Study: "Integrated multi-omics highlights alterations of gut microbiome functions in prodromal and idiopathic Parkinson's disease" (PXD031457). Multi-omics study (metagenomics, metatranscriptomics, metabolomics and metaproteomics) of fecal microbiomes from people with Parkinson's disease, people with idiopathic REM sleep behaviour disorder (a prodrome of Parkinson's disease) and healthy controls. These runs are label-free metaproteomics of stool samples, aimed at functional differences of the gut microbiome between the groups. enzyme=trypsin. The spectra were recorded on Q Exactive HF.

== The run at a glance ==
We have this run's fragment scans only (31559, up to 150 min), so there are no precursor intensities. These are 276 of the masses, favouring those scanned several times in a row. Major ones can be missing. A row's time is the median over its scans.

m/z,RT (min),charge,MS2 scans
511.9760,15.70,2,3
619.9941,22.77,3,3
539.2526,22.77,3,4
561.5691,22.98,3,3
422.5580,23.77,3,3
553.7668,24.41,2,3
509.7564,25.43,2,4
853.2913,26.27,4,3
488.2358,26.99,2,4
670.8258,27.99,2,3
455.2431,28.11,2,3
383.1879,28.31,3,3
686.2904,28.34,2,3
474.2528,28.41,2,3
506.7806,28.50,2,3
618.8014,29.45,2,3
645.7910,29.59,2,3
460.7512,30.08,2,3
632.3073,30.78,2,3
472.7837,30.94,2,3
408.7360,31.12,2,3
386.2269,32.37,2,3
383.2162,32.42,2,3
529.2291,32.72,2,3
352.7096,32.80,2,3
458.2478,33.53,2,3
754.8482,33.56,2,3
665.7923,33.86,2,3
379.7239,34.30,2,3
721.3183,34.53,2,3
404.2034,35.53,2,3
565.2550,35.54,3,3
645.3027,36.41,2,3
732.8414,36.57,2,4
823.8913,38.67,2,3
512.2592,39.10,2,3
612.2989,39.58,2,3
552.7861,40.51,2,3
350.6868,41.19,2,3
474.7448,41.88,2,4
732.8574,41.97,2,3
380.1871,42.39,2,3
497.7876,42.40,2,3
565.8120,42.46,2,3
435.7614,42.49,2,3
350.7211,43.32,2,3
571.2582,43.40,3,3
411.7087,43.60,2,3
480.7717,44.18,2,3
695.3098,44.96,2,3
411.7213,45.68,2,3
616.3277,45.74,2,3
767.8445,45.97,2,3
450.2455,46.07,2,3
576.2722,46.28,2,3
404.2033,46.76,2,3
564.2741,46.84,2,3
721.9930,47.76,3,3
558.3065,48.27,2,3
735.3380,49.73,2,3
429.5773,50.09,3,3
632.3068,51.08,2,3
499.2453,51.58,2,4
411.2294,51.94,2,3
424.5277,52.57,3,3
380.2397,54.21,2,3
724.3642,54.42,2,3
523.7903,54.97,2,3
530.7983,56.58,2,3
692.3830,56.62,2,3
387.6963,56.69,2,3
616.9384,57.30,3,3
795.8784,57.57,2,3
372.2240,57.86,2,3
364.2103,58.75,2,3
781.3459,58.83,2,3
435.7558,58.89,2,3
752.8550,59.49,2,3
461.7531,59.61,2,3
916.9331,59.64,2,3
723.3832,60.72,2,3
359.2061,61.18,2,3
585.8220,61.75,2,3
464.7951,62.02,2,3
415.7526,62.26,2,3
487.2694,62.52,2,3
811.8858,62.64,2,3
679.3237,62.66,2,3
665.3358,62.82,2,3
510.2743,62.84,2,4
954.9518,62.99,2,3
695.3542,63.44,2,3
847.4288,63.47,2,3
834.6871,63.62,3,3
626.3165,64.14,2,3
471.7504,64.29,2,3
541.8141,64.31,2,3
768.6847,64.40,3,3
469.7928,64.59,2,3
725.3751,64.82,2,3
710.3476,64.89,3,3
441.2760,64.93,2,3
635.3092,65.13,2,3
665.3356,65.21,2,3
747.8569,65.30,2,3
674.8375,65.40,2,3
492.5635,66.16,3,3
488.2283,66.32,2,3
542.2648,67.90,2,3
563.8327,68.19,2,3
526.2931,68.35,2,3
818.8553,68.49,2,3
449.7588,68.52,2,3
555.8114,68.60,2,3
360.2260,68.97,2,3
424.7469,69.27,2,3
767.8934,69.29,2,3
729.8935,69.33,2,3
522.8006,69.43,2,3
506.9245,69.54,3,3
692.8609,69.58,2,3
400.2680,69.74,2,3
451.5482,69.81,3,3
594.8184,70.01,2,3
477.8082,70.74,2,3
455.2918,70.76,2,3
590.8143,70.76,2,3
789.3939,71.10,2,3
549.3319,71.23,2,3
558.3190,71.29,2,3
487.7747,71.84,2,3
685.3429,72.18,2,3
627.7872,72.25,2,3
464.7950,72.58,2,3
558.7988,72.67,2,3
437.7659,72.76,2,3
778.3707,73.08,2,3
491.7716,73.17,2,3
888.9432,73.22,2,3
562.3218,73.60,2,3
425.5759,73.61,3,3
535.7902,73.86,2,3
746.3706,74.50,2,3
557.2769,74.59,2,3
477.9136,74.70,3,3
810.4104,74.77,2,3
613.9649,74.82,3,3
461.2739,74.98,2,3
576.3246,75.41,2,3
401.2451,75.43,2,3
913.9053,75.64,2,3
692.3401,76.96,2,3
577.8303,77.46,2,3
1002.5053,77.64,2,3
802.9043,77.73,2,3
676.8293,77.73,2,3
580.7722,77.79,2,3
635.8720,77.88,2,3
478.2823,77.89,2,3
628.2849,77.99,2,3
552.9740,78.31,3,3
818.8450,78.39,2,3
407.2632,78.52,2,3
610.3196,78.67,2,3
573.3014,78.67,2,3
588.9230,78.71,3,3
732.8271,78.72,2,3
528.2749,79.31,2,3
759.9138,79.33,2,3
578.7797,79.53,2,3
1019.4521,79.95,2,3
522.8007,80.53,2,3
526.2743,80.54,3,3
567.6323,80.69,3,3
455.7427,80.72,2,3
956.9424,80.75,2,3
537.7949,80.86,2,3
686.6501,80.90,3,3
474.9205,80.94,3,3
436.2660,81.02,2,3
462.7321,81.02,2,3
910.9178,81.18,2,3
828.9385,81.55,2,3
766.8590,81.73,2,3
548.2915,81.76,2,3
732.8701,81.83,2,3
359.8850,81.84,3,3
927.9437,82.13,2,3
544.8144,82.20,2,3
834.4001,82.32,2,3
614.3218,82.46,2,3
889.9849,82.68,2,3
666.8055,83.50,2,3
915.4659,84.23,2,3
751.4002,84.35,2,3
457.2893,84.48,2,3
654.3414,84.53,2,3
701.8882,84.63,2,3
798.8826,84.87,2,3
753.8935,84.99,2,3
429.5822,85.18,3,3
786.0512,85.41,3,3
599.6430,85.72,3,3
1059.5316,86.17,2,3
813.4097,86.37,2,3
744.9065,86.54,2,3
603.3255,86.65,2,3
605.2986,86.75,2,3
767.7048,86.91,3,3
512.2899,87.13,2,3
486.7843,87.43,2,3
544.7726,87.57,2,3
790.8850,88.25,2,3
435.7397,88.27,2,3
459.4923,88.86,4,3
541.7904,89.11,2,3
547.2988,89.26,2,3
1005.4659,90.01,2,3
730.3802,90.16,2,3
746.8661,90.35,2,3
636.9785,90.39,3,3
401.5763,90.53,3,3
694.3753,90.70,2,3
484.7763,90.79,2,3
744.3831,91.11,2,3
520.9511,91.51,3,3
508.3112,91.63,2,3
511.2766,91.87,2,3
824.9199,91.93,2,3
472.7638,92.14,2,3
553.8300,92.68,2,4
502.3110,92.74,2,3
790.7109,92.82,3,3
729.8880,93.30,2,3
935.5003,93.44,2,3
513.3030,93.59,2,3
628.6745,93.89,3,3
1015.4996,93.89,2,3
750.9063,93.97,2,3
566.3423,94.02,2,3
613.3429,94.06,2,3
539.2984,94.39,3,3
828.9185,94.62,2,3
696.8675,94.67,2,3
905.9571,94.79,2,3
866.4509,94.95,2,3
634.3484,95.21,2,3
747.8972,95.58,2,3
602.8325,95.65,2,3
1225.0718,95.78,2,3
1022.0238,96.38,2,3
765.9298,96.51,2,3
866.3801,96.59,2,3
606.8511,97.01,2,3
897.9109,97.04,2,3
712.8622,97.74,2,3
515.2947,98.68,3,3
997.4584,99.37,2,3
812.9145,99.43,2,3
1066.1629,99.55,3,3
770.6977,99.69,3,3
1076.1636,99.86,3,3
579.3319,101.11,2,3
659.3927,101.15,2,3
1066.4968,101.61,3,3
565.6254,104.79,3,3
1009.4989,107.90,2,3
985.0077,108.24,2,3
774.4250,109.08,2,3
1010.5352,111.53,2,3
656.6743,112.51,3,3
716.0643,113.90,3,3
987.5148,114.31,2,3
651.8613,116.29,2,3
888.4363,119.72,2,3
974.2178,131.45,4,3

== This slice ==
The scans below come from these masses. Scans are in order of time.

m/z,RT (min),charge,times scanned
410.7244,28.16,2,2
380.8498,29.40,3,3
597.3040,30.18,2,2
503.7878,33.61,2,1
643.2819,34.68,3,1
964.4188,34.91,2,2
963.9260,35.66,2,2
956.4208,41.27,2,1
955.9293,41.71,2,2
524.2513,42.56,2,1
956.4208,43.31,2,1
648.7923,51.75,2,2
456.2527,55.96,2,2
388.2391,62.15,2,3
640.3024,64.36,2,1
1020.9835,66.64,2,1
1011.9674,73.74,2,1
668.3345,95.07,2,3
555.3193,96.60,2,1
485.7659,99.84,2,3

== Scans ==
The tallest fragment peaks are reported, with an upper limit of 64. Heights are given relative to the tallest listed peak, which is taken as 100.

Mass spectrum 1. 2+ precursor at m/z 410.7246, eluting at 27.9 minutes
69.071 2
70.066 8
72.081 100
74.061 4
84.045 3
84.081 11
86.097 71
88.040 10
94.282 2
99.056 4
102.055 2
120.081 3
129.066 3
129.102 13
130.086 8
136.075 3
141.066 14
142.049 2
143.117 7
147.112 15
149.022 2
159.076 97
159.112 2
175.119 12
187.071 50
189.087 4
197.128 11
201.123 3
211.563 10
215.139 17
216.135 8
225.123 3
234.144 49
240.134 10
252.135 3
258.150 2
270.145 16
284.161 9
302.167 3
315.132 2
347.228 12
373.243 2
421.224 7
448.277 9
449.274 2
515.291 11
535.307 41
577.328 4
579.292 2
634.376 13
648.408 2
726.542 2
Peak assignments: 72.081 is imm V | 74.061 is imm T | 84.081 is imm K-NH3 | 86.097 is imm L/I | 88.040 is a1 | 129.102 is y1-H2O | 130.086 is y1-NH3 | 147.112 is y1 | 159.076 is a2 | 187.071 is b2 | 189.087 is internal ST | 197.128 is internal TI-H2O | 201.123 is internal IS | 215.139 is internal TI | 216.135 is y2-H2O | 234.144 is y2 | 347.228 is y3 | 448.277 is y4 | 535.307 is y5 | 634.376 is y6
Peptide: DAVSTISK, probable

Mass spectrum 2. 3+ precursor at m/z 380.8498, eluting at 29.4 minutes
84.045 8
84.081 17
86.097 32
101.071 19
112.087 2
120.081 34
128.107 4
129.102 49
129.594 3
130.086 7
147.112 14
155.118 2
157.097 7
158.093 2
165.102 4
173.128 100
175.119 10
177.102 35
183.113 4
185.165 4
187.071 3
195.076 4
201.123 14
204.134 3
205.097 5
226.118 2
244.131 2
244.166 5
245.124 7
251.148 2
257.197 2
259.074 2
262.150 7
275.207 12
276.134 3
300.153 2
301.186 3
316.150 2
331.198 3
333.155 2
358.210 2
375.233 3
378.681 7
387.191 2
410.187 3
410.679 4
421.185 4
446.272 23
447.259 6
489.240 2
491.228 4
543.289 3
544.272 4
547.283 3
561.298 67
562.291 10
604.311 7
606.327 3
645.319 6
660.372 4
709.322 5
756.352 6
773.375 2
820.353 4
Peak assignments: 84.045 is imm Q-NH3 | 84.081 is imm K-NH3 | 101.071 is imm Q | 120.081 is imm F | 129.102 is a2 | 129.594 is y2-NH3^2 | 130.086 is y1-NH3 | 147.112 is y1 | 157.097 is b2 | 257.197 is y2-H2O | 275.207 is y2 | 333.155 is internal GFQ | 410.187 is y7-H2O^2 | 410.679 is y7-NH3^2 | 447.259 is y4 | 544.272 is y5-H2O | 562.291 is y5 | 645.319 is y6-CH4SO | 709.322 is y6 | 773.375 is y7-CH4SO | 820.353 is y7-NH3
Peptide: VGFQM[+15.9949]DGDKK, secure

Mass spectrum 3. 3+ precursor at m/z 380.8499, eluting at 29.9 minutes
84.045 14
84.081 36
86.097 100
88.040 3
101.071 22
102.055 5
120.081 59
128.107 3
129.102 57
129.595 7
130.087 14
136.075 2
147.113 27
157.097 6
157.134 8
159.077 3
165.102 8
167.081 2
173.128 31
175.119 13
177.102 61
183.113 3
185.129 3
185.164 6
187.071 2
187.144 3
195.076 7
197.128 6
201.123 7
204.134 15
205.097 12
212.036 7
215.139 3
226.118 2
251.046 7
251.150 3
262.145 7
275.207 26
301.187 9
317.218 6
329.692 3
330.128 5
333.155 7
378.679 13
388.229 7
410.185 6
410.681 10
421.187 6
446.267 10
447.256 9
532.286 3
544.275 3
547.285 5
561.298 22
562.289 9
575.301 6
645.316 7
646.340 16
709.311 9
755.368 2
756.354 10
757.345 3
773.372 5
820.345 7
The same precursor as scan 2. The peaks in common include scan 2's b2, y1, y2, y4 and y6.
Peak assignments: 84.045 is imm Q-NH3 | 84.081 is imm K-NH3 | 88.040 is imm D | 101.071 is imm Q | 120.081 is imm F | 129.102 is a2 | 129.595 is y2-NH3^2 | 130.087 is y1-NH3 | 147.113 is y1 | 157.097 is b2 | 275.207 is y2 | 333.155 is internal GFQ | 410.185 is y7-H2O^2 | 410.681 is y7-NH3^2 | 447.256 is y4 | 544.275 is y5-H2O | 645.316 is y6-CH4SO | 709.311 is y6 | 773.372 is y7-CH4SO | 820.345 is y7-NH3
Peptide: VGFQM[+15.9949]DGDKK, secure

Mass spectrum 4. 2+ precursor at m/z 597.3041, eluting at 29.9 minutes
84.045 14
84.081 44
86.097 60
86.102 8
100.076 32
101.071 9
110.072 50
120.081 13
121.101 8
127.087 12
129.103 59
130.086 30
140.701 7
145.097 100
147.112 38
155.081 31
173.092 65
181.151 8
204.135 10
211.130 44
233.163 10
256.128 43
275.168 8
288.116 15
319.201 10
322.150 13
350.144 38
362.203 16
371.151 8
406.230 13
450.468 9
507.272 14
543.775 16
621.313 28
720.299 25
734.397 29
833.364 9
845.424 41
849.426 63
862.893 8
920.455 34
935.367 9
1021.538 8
Peak assignments: 84.081 is imm K-NH3 | 86.097 is imm L/I | 129.103 is y1-H2O | 130.086 is y1-NH3 | 145.097 is a2 | 147.112 is y1 | 155.081 is b2-H2O | 173.092 is b2 | 256.128 is b3-H2O | 288.116 is internal TAD | 319.201 is y3 | 406.230 is y4 | 507.272 is y5 | 621.313 is y6 | 734.397 is y7 | 849.426 is y8 | 920.455 is y9
Peptide: ATTADLNTSTAK, secure

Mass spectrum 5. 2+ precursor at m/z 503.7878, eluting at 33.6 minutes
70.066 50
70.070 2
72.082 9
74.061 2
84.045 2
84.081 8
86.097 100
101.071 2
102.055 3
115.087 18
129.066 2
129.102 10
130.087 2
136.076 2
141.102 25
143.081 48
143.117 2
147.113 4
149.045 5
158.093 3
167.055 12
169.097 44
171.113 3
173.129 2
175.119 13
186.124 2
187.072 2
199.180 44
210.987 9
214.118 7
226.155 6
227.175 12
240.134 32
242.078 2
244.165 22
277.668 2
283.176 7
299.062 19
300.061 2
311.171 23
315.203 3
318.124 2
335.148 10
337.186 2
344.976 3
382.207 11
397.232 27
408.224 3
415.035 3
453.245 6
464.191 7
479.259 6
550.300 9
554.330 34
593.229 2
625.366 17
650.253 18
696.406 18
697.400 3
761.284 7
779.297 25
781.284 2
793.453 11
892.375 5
Peak assignments: 70.066 is imm P | 84.081 is imm K-NH3 | 115.087 is a2 | 143.081 is b2 | 169.097 is y2-H2O | 214.118 is internal AAA | 240.134 is b3 | 277.668 is y6^2 | 283.176 is a4 | 311.171 is b4 | 382.207 is b5 | 408.224 is internal PAAAP | 453.245 is b6 | 550.300 is b7 | 554.330 is y6 | 625.366 is y7 | 696.406 is y8
Peptide: AAPAAAPKAAAP, secure

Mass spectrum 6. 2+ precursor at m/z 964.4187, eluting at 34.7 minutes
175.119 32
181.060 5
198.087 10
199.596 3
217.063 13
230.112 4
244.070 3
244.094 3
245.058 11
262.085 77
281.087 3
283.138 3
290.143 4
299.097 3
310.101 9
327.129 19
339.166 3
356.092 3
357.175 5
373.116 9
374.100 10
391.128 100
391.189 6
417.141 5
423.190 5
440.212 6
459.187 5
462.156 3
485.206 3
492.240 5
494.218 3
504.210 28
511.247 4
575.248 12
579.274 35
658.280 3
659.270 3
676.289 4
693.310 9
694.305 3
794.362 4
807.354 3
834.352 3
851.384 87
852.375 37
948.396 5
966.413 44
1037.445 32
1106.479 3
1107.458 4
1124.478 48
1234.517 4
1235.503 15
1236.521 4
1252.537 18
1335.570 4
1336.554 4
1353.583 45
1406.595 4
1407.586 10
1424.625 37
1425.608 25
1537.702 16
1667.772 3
Peak assignments: 175.119 is y1 | 198.087 is b2-CH4SO | 230.112 is internal TQ | 244.094 is internal NE | 245.058 is b2-NH3 | 262.085 is b2 | 290.143 is y2 | 327.129 is b3-CH4SO | 339.166 is internal NEL-H2O | 357.175 is internal NEL | 373.116 is b3-H2O | 374.100 is b3-NH3 | 391.128 is b3 | 391.189 is y3 | 440.212 is b4-CH4SO | 492.240 is y4 | 504.210 is b4 | 511.247 is b5-CH4SO | 575.248 is b5 | 579.274 is y5 | 658.280 is b6-H2O | 659.270 is b6-NH3 | 676.289 is b6 | 693.310 is y6 | 794.362 is y7 | 834.352 is y8-NH3 | 851.384 is y8 | 948.396 is y9-H2O | 966.413 is y9 | 1037.445 is y10 | 1106.479 is y11-H2O | 1107.458 is y11-NH3 | 1124.478 is y11 | 1234.517 is y12-H2O | 1235.503 is b12 | 1252.537 is y12 | 1335.570 is y13-H2O | 1336.554 is y13-NH3 | 1353.583 is y13 | 1406.595 is y14-H2O | 1407.586 is y14-NH3 | 1424.625 is y14 | 1537.702 is y15
Peptide: M[+15.9949]NELATQSAN[+0.9840]GTNSTTDR, secure

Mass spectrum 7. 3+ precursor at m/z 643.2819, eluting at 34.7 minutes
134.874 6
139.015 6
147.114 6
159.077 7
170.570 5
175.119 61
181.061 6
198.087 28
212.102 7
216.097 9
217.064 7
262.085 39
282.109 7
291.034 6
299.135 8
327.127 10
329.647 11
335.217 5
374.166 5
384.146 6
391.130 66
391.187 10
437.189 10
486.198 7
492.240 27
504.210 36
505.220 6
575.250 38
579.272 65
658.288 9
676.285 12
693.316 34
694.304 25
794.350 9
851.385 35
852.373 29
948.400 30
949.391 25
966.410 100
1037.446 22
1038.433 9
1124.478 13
The same neutral mass as scan 6, in a different charge state and at about the same time. Recurring here: scan 6's y4, y5, y6, y7, y8, y9, y10 and y11.
Peak assignments: 159.077 is internal SA | 175.119 is y1 | 198.087 is b2-CH4SO | 216.097 is internal QS | 262.085 is b2 | 327.127 is b3-CH4SO | 374.166 is y3-NH3 | 391.130 is b3 | 391.187 is y3 | 486.198 is b4-H2O | 492.240 is y4 | 504.210 is b4 | 575.250 is b5 | 579.272 is y5 | 658.288 is b6-H2O | 676.285 is b6 | 693.316 is y6 | 794.350 is y7 | 851.385 is y8 | 948.400 is y9-H2O | 949.391 is y9-NH3 | 966.410 is y9 | 1037.446 is y10 | 1124.478 is y11
Peptide: M[+15.9949]NELATQSAN[+0.9840]GTNSTTDR, probable

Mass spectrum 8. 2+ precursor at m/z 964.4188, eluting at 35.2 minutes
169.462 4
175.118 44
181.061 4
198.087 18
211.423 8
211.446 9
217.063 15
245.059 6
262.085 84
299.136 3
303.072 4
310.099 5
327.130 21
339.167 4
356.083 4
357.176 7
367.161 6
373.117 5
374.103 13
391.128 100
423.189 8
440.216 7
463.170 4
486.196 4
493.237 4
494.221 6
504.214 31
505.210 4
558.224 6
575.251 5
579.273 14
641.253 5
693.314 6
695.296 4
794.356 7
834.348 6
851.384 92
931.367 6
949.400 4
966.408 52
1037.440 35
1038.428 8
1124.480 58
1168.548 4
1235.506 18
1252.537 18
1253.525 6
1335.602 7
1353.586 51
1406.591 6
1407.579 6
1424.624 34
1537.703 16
Same precursor as scan 6. Recurring here: scan 6's y8, y9, y10, y11, y12, y13, y14 and y15.
Peak assignments: 175.118 is y1 | 198.087 is b2-CH4SO | 245.059 is b2-NH3 | 262.085 is b2 | 327.130 is b3-CH4SO | 339.167 is internal NEL-H2O | 357.176 is internal NEL | 373.117 is b3-H2O | 374.103 is b3-NH3 | 391.128 is b3 | 440.216 is b4-CH4SO | 486.196 is b4-H2O | 504.214 is b4 | 558.224 is b5-NH3 | 575.251 is b5 | 579.273 is y5 | 693.314 is y6 | 794.356 is y7 | 834.348 is y8-NH3 | 851.384 is y8 | 966.408 is y9 | 1037.440 is y10 | 1124.480 is y11 | 1235.506 is b12 | 1252.537 is y12 | 1353.586 is y13 | 1424.624 is y14 | 1537.703 is y15
Peptide: M[+15.9949]NELATQSAN[+0.9840]GTNSTTDR, secure

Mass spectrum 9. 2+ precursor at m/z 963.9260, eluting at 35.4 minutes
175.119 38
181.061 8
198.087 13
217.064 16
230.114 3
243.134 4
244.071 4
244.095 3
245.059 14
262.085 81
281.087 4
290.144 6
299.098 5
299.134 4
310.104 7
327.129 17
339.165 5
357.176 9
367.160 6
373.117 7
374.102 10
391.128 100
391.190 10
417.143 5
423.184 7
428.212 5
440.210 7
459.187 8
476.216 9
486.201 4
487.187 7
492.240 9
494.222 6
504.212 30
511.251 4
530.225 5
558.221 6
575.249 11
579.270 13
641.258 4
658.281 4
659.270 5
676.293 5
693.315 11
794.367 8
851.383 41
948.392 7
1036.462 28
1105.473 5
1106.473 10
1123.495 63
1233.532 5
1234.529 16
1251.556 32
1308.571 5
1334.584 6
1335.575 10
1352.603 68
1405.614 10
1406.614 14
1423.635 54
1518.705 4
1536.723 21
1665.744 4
Compared with scan 6, the neutral mass is about 0.99 Da lighter. Shared peaks include that scan's y1, y2, y3, y4, y5, y6, y7 and y8. Moved by the same mass: scan 6's b12 to 1234.529, y10 to 1036.462, y11 to 1123.495, y12 to 1251.556, y13 to 1352.603.
Peak assignments: 175.119 is y1 | 198.087 is b2-CH4SO | 230.114 is internal TQ | 243.134 is internal EL | 244.095 is internal NE | 245.059 is b2-NH3 | 262.085 is b2 | 290.144 is y2 | 327.129 is b3-CH4SO | 339.165 is internal NEL-H2O | 357.176 is internal NEL | 373.117 is b3-H2O | 374.102 is b3-NH3 | 391.128 is b3 | 391.190 is y3 | 428.212 is internal NELA | 440.210 is b4-CH4SO | 476.216 is a4 | 486.201 is b4-H2O | 487.187 is b4-NH3 | 492.240 is y4 | 504.212 is b4 | 511.251 is b5-CH4SO | 558.221 is b5-NH3 | 575.249 is b5 | 579.270 is y5 | 658.281 is b6-H2O | 659.270 is b6-NH3 | 676.293 is b6 | 693.315 is y6 | 794.367 is y7 | 851.383 is y8 | 948.392 is y9-NH3 | 1036.462 is y10 | 1105.473 is y11-H2O | 1106.473 is y11-NH3 | 1123.495 is y11 | 1233.532 is y12-H2O | 1234.529 is b12 | 1251.556 is y12 | 1334.584 is y13-H2O | 1335.575 is y13-NH3 | 1352.603 is y13 | 1405.614 is y14-H2O | 1406.614 is y14-NH3 | 1423.635 is y14 | 1518.705 is y15-H2O | 1536.723 is y15
Peptide: M[+15.9949]NELATQSANGTNSTTDR, probable

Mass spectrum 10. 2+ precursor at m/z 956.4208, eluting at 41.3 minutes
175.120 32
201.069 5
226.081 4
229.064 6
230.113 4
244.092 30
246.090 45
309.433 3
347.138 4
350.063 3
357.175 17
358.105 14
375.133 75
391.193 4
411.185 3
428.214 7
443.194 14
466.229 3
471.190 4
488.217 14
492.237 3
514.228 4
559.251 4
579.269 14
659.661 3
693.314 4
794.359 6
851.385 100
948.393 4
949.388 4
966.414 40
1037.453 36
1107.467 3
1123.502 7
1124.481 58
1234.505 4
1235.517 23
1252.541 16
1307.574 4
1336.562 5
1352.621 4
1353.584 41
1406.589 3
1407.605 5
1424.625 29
Against scan 6, this peptide measures about 16.00 Da lighter. Recurring here: scan 6's y7, y8, y9, y10, y11, y12, y13 and y14. Shifted by that mass: that scan's b2 to 246.090, b3 to 375.133, b4 to 488.217, b5 to 559.251.
Peak assignments: 175.120 is y1 | 226.081 is internal NE-H2O | 229.064 is b2-NH3 | 230.113 is internal TQ | 244.092 is internal NE | 246.090 is b2 | 347.138 is a3 | 357.175 is internal NEL | 358.105 is b3-NH3 | 375.133 is b3 | 391.193 is y3 | 428.214 is internal NELA | 471.190 is b4-NH3 | 488.217 is b4 | 492.237 is y4 | 559.251 is b5 | 579.269 is y5 | 693.314 is y6 | 794.359 is y7 | 851.385 is y8 | 948.393 is y9-H2O | 949.388 is y9-NH3 | 966.414 is y9 | 1037.453 is y10 | 1107.467 is y11-NH3 | 1124.481 is y11 | 1235.517 is y12-NH3 | 1252.541 is y12 | 1336.562 is y13-NH3 | 1353.584 is y13 | 1407.605 is y14-NH3 | 1424.625 is y14
Peptide: MNELATQSAN[+0.9840]GTNSTTDR, secure

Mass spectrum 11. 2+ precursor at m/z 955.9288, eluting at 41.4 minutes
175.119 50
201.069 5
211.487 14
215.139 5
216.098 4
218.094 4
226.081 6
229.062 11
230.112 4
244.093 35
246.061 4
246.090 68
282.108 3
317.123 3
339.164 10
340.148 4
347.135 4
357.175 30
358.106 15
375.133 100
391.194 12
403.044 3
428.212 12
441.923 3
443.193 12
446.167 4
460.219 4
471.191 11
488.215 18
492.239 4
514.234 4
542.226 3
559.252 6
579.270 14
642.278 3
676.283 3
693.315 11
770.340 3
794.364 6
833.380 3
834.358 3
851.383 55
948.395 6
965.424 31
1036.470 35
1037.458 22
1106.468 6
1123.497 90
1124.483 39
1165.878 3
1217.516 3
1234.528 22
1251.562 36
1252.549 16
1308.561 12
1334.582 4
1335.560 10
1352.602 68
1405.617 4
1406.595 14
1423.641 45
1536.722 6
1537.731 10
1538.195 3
Relative to scan 10, the neutral mass is about 0.98 Da lighter. The peaks in common include scan 10's b5, y1, y3, y4, y5, y6, y7 and y8. Moved by the same mass: that scan's y9 to 965.424, y10 to 1036.470, y11 to 1123.497, y12 to 1251.562, y13 to 1352.602.
Peak assignments: 175.119 is y1 | 216.098 is internal QS | 218.094 is a2 | 226.081 is internal NE-H2O | 229.062 is b2-NH3 | 230.112 is internal TQ | 244.093 is internal NE | 246.090 is b2 | 339.164 is internal NEL-H2O | 347.135 is a3 | 357.175 is internal NEL | 358.106 is b3-NH3 | 375.133 is b3 | 391.194 is y3 | 428.212 is internal NELA | 460.219 is a4 | 471.191 is b4-NH3 | 488.215 is b4 | 492.239 is y4 | 542.226 is b5-NH3 | 559.252 is b5 | 579.270 is y5 | 676.283 is y6-NH3 | 693.315 is y6 | 770.340 is b7-H2O | 794.364 is y7 | 833.380 is y16^2 | 834.358 is y8-NH3 | 851.383 is y8 | 948.395 is y9-NH3 | 965.424 is y9 | 1036.470 is y10 | 1106.468 is y11-NH3 | 1123.497 is y11 | 1234.528 is y12-NH3 | 1251.562 is y12 | 1334.582 is y13-H2O | 1335.560 is y13-NH3 | 1352.602 is y13 | 1405.617 is y14-H2O | 1406.595 is y14-NH3 | 1423.641 is y14 | 1536.722 is y15 | 1537.731 is y15 isotope
Peptide: MNELATQSANGTNSTTDR, probable or MNELATQASNGTNSTTDR, outside chance

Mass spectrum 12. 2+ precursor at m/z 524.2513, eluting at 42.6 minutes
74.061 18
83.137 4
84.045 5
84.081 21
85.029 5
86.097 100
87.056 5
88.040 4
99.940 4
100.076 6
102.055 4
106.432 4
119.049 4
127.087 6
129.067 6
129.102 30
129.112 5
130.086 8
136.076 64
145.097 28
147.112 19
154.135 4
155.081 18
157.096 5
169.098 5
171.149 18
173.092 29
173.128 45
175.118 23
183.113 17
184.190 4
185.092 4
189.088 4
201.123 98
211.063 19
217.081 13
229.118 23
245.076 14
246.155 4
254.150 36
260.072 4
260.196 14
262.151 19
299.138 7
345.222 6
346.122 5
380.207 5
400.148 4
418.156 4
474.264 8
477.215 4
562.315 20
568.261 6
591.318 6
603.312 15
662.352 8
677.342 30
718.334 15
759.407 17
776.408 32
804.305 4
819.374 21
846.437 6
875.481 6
Peak assignments: 74.061 is imm T | 84.045 is imm E-H2O | 86.097 is imm L/I | 88.040 is a1 | 102.055 is imm E | 129.112 is imm R | 175.118 is y1 | 201.123 is a2 | 229.118 is b2 | 246.155 is y2 | 345.222 is y3 | 346.122 is internal TDE | 474.264 is y4 | 603.312 is y5 | 718.334 is y6 | 819.374 is y7
Peptide: DLTDEEVAR, probable

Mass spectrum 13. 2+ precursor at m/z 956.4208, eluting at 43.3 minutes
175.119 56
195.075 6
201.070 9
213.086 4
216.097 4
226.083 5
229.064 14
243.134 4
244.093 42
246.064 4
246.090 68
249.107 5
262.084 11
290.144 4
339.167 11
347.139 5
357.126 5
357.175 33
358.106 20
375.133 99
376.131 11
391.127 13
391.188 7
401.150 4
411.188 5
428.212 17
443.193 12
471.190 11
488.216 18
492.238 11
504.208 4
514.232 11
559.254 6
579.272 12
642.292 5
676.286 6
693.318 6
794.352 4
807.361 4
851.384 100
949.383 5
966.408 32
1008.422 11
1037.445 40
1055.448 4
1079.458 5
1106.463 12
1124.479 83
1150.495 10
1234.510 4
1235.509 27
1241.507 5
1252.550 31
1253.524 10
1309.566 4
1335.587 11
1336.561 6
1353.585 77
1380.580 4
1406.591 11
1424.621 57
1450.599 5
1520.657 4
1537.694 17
The same precursor as scan 10, but 2 min later. Shared peaks include scan 10's y7, y8, y9, y10, y11, y12, y13 and y14.
Peak assignments: 175.119 is y1 | 216.097 is internal QS | 226.083 is internal NE-H2O | 229.064 is b2-NH3 | 243.134 is internal EL | 244.093 is internal NE | 246.090 is b2 | 290.144 is y2 | 339.167 is internal NEL-H2O | 347.139 is a3 | 357.126 is b3-H2O | 357.175 is internal NEL | 358.106 is b3-NH3 | 375.133 is b3 | 391.188 is y3 | 428.212 is internal NELA | 471.190 is b4-NH3 | 488.216 is b4 | 492.238 is y4 | 559.254 is b5 | 579.272 is y5 | 642.292 is b6-H2O | 676.286 is y6-NH3 | 693.318 is y6 | 794.352 is y7 | 851.384 is y8 | 949.383 is y9-NH3 | 966.408 is y9 | 1037.445 is y10 | 1106.463 is y11-H2O | 1124.479 is y11 | 1235.509 is y12-NH3 | 1252.550 is y12 | 1335.587 is y13-H2O | 1336.561 is y13-NH3 | 1353.585 is y13 | 1424.621 is y14 | 1537.694 is y15
Peptide: MNELATQSAN[+0.9840]GTNSTTDR, secure

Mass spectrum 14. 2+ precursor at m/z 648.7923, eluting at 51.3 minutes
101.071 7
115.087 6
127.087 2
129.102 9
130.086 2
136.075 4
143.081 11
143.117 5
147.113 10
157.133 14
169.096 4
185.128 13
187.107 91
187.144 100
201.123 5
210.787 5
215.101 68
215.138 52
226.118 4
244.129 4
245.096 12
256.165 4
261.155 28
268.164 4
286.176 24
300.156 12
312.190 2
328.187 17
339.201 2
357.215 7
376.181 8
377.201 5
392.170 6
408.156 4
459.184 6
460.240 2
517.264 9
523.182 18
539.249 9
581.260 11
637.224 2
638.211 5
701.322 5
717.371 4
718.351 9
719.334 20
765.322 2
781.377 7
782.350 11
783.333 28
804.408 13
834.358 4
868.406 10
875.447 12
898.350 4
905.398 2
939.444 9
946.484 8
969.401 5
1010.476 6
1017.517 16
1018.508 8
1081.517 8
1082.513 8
Peak assignments: 129.102 is y1-H2O | 130.086 is y1-NH3 | 136.075 is imm Y | 147.113 is y1 | 187.107 is a2 | 215.101 is b2 | 244.129 is y2-NH3 | 261.155 is y2 | 300.156 is internal LAD | 328.187 is b3 | 376.181 is y3 | 392.170 is y6^2 | 408.156 is internal PM[+15.9949]Y | 523.182 is internal DPM[+15.9949]Y | 539.249 is y4 | 637.224 is internal PM[+15.9949]YN[+0.9840]N | 719.334 is y6-CH4SO | 783.333 is y6 | 834.358 is y7-CH4SO | 898.350 is y7 | 905.398 is y8-CH4SO | 969.401 is y8
Peptide: DVLADPM[+15.9949]YN[+0.9840]NK, favoured or DVLADP[+15.9949]MYN[+0.9840]NK, outside chance

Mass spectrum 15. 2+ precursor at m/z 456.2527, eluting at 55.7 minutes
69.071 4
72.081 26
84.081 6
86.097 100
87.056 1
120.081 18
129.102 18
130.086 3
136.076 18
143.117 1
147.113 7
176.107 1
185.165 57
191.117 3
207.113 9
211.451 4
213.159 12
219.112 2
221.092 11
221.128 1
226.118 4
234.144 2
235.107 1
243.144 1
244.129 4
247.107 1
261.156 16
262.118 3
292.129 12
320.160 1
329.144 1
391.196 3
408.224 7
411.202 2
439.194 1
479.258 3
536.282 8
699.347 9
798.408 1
Peak assignments: 72.081 is imm V | 84.081 is imm K-NH3 | 86.097 is imm L/I | 87.056 is imm N | 120.081 is imm F | 129.102 is y1-H2O | 130.086 is y1-NH3 | 136.076 is imm Y | 147.113 is y1 | 185.165 is a2 | 191.117 is internal AF-CO | 213.159 is b2 | 219.112 is internal AF | 221.092 is internal YG | 243.144 is y2-H2O | 244.129 is y2-NH3 | 261.156 is y2 | 262.118 is internal FN | 292.129 is internal YGA | 320.160 is internal VYG | 391.196 is y3-NH3 | 408.224 is y3 | 439.194 is internal YGAF | 479.258 is y4 | 536.282 is y5 | 699.347 is y6 | 798.408 is y7
Peptide: IVYGAFNK, secure

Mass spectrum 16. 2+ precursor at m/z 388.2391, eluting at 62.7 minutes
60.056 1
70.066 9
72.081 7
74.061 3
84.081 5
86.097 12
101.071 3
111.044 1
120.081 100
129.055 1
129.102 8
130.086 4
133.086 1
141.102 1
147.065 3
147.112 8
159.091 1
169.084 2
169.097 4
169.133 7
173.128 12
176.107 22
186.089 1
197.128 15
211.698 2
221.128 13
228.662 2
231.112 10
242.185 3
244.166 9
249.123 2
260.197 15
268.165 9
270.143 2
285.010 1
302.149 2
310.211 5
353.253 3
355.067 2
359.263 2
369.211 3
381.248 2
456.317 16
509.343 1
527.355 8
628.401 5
Peak assignments: 70.066 is imm P | 72.081 is imm V | 74.061 is imm T | 84.081 is imm K-NH3 | 86.097 is imm L/I | 120.081 is imm F | 129.102 is y1-H2O | 130.086 is y1-NH3 | 141.102 is internal AP-CO | 147.112 is y1 | 169.097 is internal AP | 169.133 is internal PV-CO | 197.128 is internal PV | 221.128 is a2 | 228.662 is y4^2 | 231.112 is b2-H2O | 242.185 is y2-H2O | 249.123 is b2 | 260.197 is y2 | 268.165 is internal APV | 270.143 is internal TAP | 302.149 is b3-H2O | 310.211 is internal PVI | 359.263 is y3 | 369.211 is internal TAPV | 381.248 is internal APVI | 456.317 is y4 | 527.355 is y5 | 628.401 is y6
Peptide: FTAPVIK, secure

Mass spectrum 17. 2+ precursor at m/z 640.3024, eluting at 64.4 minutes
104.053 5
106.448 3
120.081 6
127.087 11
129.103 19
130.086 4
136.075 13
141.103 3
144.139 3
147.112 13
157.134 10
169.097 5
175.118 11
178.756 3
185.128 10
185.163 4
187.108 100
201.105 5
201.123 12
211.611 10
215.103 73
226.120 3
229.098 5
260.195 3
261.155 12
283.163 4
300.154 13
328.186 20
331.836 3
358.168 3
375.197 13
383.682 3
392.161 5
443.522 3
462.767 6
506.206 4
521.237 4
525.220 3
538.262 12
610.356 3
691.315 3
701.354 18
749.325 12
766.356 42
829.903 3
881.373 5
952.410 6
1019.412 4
Peak assignments: 104.053 is imm M | 129.103 is y1-H2O | 130.086 is y1-NH3 | 136.075 is imm Y | 147.112 is y1 | 157.134 is internal LA-CO | 185.128 is internal LA | 187.108 is a2 | 201.105 is internal PM-CO | 215.103 is b2 | 229.098 is internal PM | 261.155 is y2 | 300.154 is internal LAD | 328.186 is b3 | 358.168 is y3-NH3 | 375.197 is y3 | 383.682 is y6^2 | 392.161 is internal PMY | 506.206 is internal PMYN | 521.237 is y4-NH3 | 538.262 is y4 | 749.325 is y6-NH3 | 766.356 is y6 | 881.373 is y7 | 952.410 is y8
Peptide: DVLADPMYNNK, secure

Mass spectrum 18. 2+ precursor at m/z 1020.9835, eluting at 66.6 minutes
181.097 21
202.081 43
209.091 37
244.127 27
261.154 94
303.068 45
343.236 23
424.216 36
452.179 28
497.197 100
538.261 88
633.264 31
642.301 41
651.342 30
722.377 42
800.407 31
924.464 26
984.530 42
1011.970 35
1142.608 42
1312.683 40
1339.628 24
Peak assignments: 202.081 is internal SN | 209.091 is b2-NH3 | 244.127 is y2-NH3 | 261.154 is y2 | 424.216 is y3 | 497.197 is b5-NH3 | 538.261 is y4 | 651.342 is y5 | 722.377 is y6 | 924.464 is y8 | 1011.970 is prec-NH3^2
Peptide: QPSNSSTGELDTTALNYNK as its M+1 isotope, probable

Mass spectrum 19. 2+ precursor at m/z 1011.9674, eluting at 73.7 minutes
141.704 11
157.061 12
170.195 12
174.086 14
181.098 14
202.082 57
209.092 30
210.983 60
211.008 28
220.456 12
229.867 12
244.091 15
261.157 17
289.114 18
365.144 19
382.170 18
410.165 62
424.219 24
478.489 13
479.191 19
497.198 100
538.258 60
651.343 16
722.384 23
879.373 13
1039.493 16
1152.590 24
Peak assignments: 174.086 is internal SN-CO | 181.098 is a2 | 202.082 is internal SN | 209.092 is b2 | 261.157 is y2 | 289.114 is internal SNS | 382.170 is a4 | 410.165 is b4 | 424.219 is y3 | 479.191 is b5-H2O | 497.198 is b5 | 538.258 is y4 | 651.343 is y5 | 722.384 is y6 | 1039.493 is y9 | 1152.590 is y10
Peptide: [-17.0265]-QPSNSSTGELDTTALNYNK, secure

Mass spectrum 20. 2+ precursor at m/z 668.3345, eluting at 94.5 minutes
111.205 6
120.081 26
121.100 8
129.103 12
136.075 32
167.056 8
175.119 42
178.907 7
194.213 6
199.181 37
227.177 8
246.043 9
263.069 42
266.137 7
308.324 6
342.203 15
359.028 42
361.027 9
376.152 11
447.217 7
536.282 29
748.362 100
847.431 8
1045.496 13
Peak assignments: 120.081 is imm F | 175.119 is y1 | 199.181 is a2 | 227.177 is b2 | 263.069 is internal DM[+15.9949] | 342.203 is b3 | 376.152 is internal LDM[+15.9949] | 536.282 is y4 | 748.362 is y6 | 847.431 is y7 | 1045.496 is y9-CH4SO
Peptide: ILDM[+15.9949]VPDFVDR, secure

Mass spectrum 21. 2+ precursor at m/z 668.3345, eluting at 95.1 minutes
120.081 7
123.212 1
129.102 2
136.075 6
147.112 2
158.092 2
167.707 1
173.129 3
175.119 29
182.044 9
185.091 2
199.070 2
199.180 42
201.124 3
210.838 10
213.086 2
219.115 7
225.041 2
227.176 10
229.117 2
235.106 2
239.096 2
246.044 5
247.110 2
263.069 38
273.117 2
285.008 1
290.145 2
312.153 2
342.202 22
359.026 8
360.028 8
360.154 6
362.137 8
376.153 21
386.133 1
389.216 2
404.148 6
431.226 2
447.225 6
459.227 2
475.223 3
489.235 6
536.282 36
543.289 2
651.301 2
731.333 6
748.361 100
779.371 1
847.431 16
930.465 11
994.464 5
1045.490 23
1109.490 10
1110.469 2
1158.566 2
Same precursor as scan 20. Recurring here: scan 20's b2, b3, y1, y4, y6 and y7.
Peak assignments: 120.081 is imm F | 158.092 is y1-NH3 | 175.119 is y1 | 185.091 is internal PD-CO | 199.180 is a2 | 201.124 is internal LD-CO | 213.086 is internal PD | 219.115 is internal M[+15.9949]V-CO | 227.176 is b2 | 229.117 is internal LD | 247.110 is internal M[+15.9949]V | 263.069 is internal DM[+15.9949] | 273.117 is y2-NH3 | 290.145 is y2 | 312.153 is internal VPD | 342.202 is b3 | 360.154 is internal PDF | 362.137 is internal DM[+15.9949]V | 376.153 is internal LDM[+15.9949] | 389.216 is y3 | 459.227 is internal VPDF | 475.223 is internal LDM[+15.9949]V | 489.235 is b4 | 536.282 is y4 | 731.333 is y6-NH3 | 748.361 is y6 | 847.431 is y7 | 930.465 is y8-CH4SO | 994.464 is y8 | 1045.490 is y9-CH4SO | 1109.490 is y9
Peptide: ILDM[+15.9949]VPDFVDR, secure

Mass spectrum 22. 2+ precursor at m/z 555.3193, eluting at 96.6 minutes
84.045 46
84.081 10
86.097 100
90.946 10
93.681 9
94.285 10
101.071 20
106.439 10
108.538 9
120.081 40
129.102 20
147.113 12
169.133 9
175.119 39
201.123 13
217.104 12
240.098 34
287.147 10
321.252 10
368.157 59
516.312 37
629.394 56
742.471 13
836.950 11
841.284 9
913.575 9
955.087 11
Peak assignments: 84.045 is a1 | 86.097 is imm L/I | 101.071 is imm Q | 175.119 is y1 | 240.098 is b2 | 368.157 is b3 | 516.312 is y4 | 629.394 is y5 | 742.471 is y6
Peptide: [-17.0265]-QQQLIEIVR, secure

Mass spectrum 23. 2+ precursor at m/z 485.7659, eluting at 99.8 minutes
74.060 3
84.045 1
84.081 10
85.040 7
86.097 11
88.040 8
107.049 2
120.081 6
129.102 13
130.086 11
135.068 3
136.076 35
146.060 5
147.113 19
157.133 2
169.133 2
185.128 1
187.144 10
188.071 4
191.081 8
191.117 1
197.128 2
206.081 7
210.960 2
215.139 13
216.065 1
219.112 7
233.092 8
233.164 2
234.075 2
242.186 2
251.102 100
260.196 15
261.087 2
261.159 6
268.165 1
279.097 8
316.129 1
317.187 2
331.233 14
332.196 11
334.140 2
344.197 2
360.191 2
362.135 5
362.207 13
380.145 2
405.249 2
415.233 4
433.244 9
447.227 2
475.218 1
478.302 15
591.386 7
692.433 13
Peak assignments: 74.060 is imm T | 84.081 is imm K-NH3 | 86.097 is imm L/I | 88.040 is a1 | 120.081 is imm F | 129.102 is y1-H2O | 130.086 is y1-NH3 | 136.076 is imm Y | 147.113 is y1 | 157.133 is internal AL-CO | 185.128 is internal AL | 187.144 is internal TL-CO | 191.117 is internal FA-CO | 197.128 is internal TL-H2O | 215.139 is internal TL | 219.112 is internal FA | 233.164 is internal LF-CO | 242.186 is y2-H2O | 251.102 is a2 | 260.196 is y2 | 261.087 is b2-H2O | 261.159 is internal LF | 279.097 is b2 | 331.233 is y3 | 332.196 is internal LFA | 344.197 is internal TLF-H2O | 362.135 is b3-H2O | 362.207 is internal TLF | 380.145 is b3 | 433.244 is internal TLFA | 475.218 is b4-H2O | 478.302 is y4 | 591.386 is y5 | 692.433 is y6
Peptide: DYTLFALK, secure

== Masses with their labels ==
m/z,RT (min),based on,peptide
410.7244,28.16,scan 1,DAVSTISK
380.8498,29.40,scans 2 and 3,VGFQM[+15.9949]DGDKK
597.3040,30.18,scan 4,ATTADLNTSTAK
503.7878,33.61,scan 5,AAPAAAPKAAAP
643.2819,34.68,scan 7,M[+15.9949]NELATQSAN[+0.9840]GTNSTTDR
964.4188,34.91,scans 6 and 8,M[+15.9949]NELATQSAN[+0.9840]GTNSTTDR
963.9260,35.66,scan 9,M[+15.9949]NELATQSANGTNSTTDR
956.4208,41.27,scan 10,MNELATQSAN[+0.9840]GTNSTTDR
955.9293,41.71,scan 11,MNELATQSANGTNSTTDR
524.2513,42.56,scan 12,DLTDEEVAR
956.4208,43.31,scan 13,MNELATQSAN[+0.9840]GTNSTTDR
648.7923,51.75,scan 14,DVLADPM[+15.9949]YN[+0.9840]NK (site uncertain)
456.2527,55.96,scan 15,IVYGAFNK
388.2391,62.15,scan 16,FTAPVIK
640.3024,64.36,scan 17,DVLADPMYNNK
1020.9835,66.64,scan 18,QPSNSSTGELDTTALNYNK as its M+1 isotope
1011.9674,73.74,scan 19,[-17.0265]-QPSNSSTGELDTTALNYNK
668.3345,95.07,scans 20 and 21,ILDM[+15.9949]VPDFVDR
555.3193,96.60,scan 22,[-17.0265]-QQQLIEIVR
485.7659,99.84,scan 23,DYTLFALK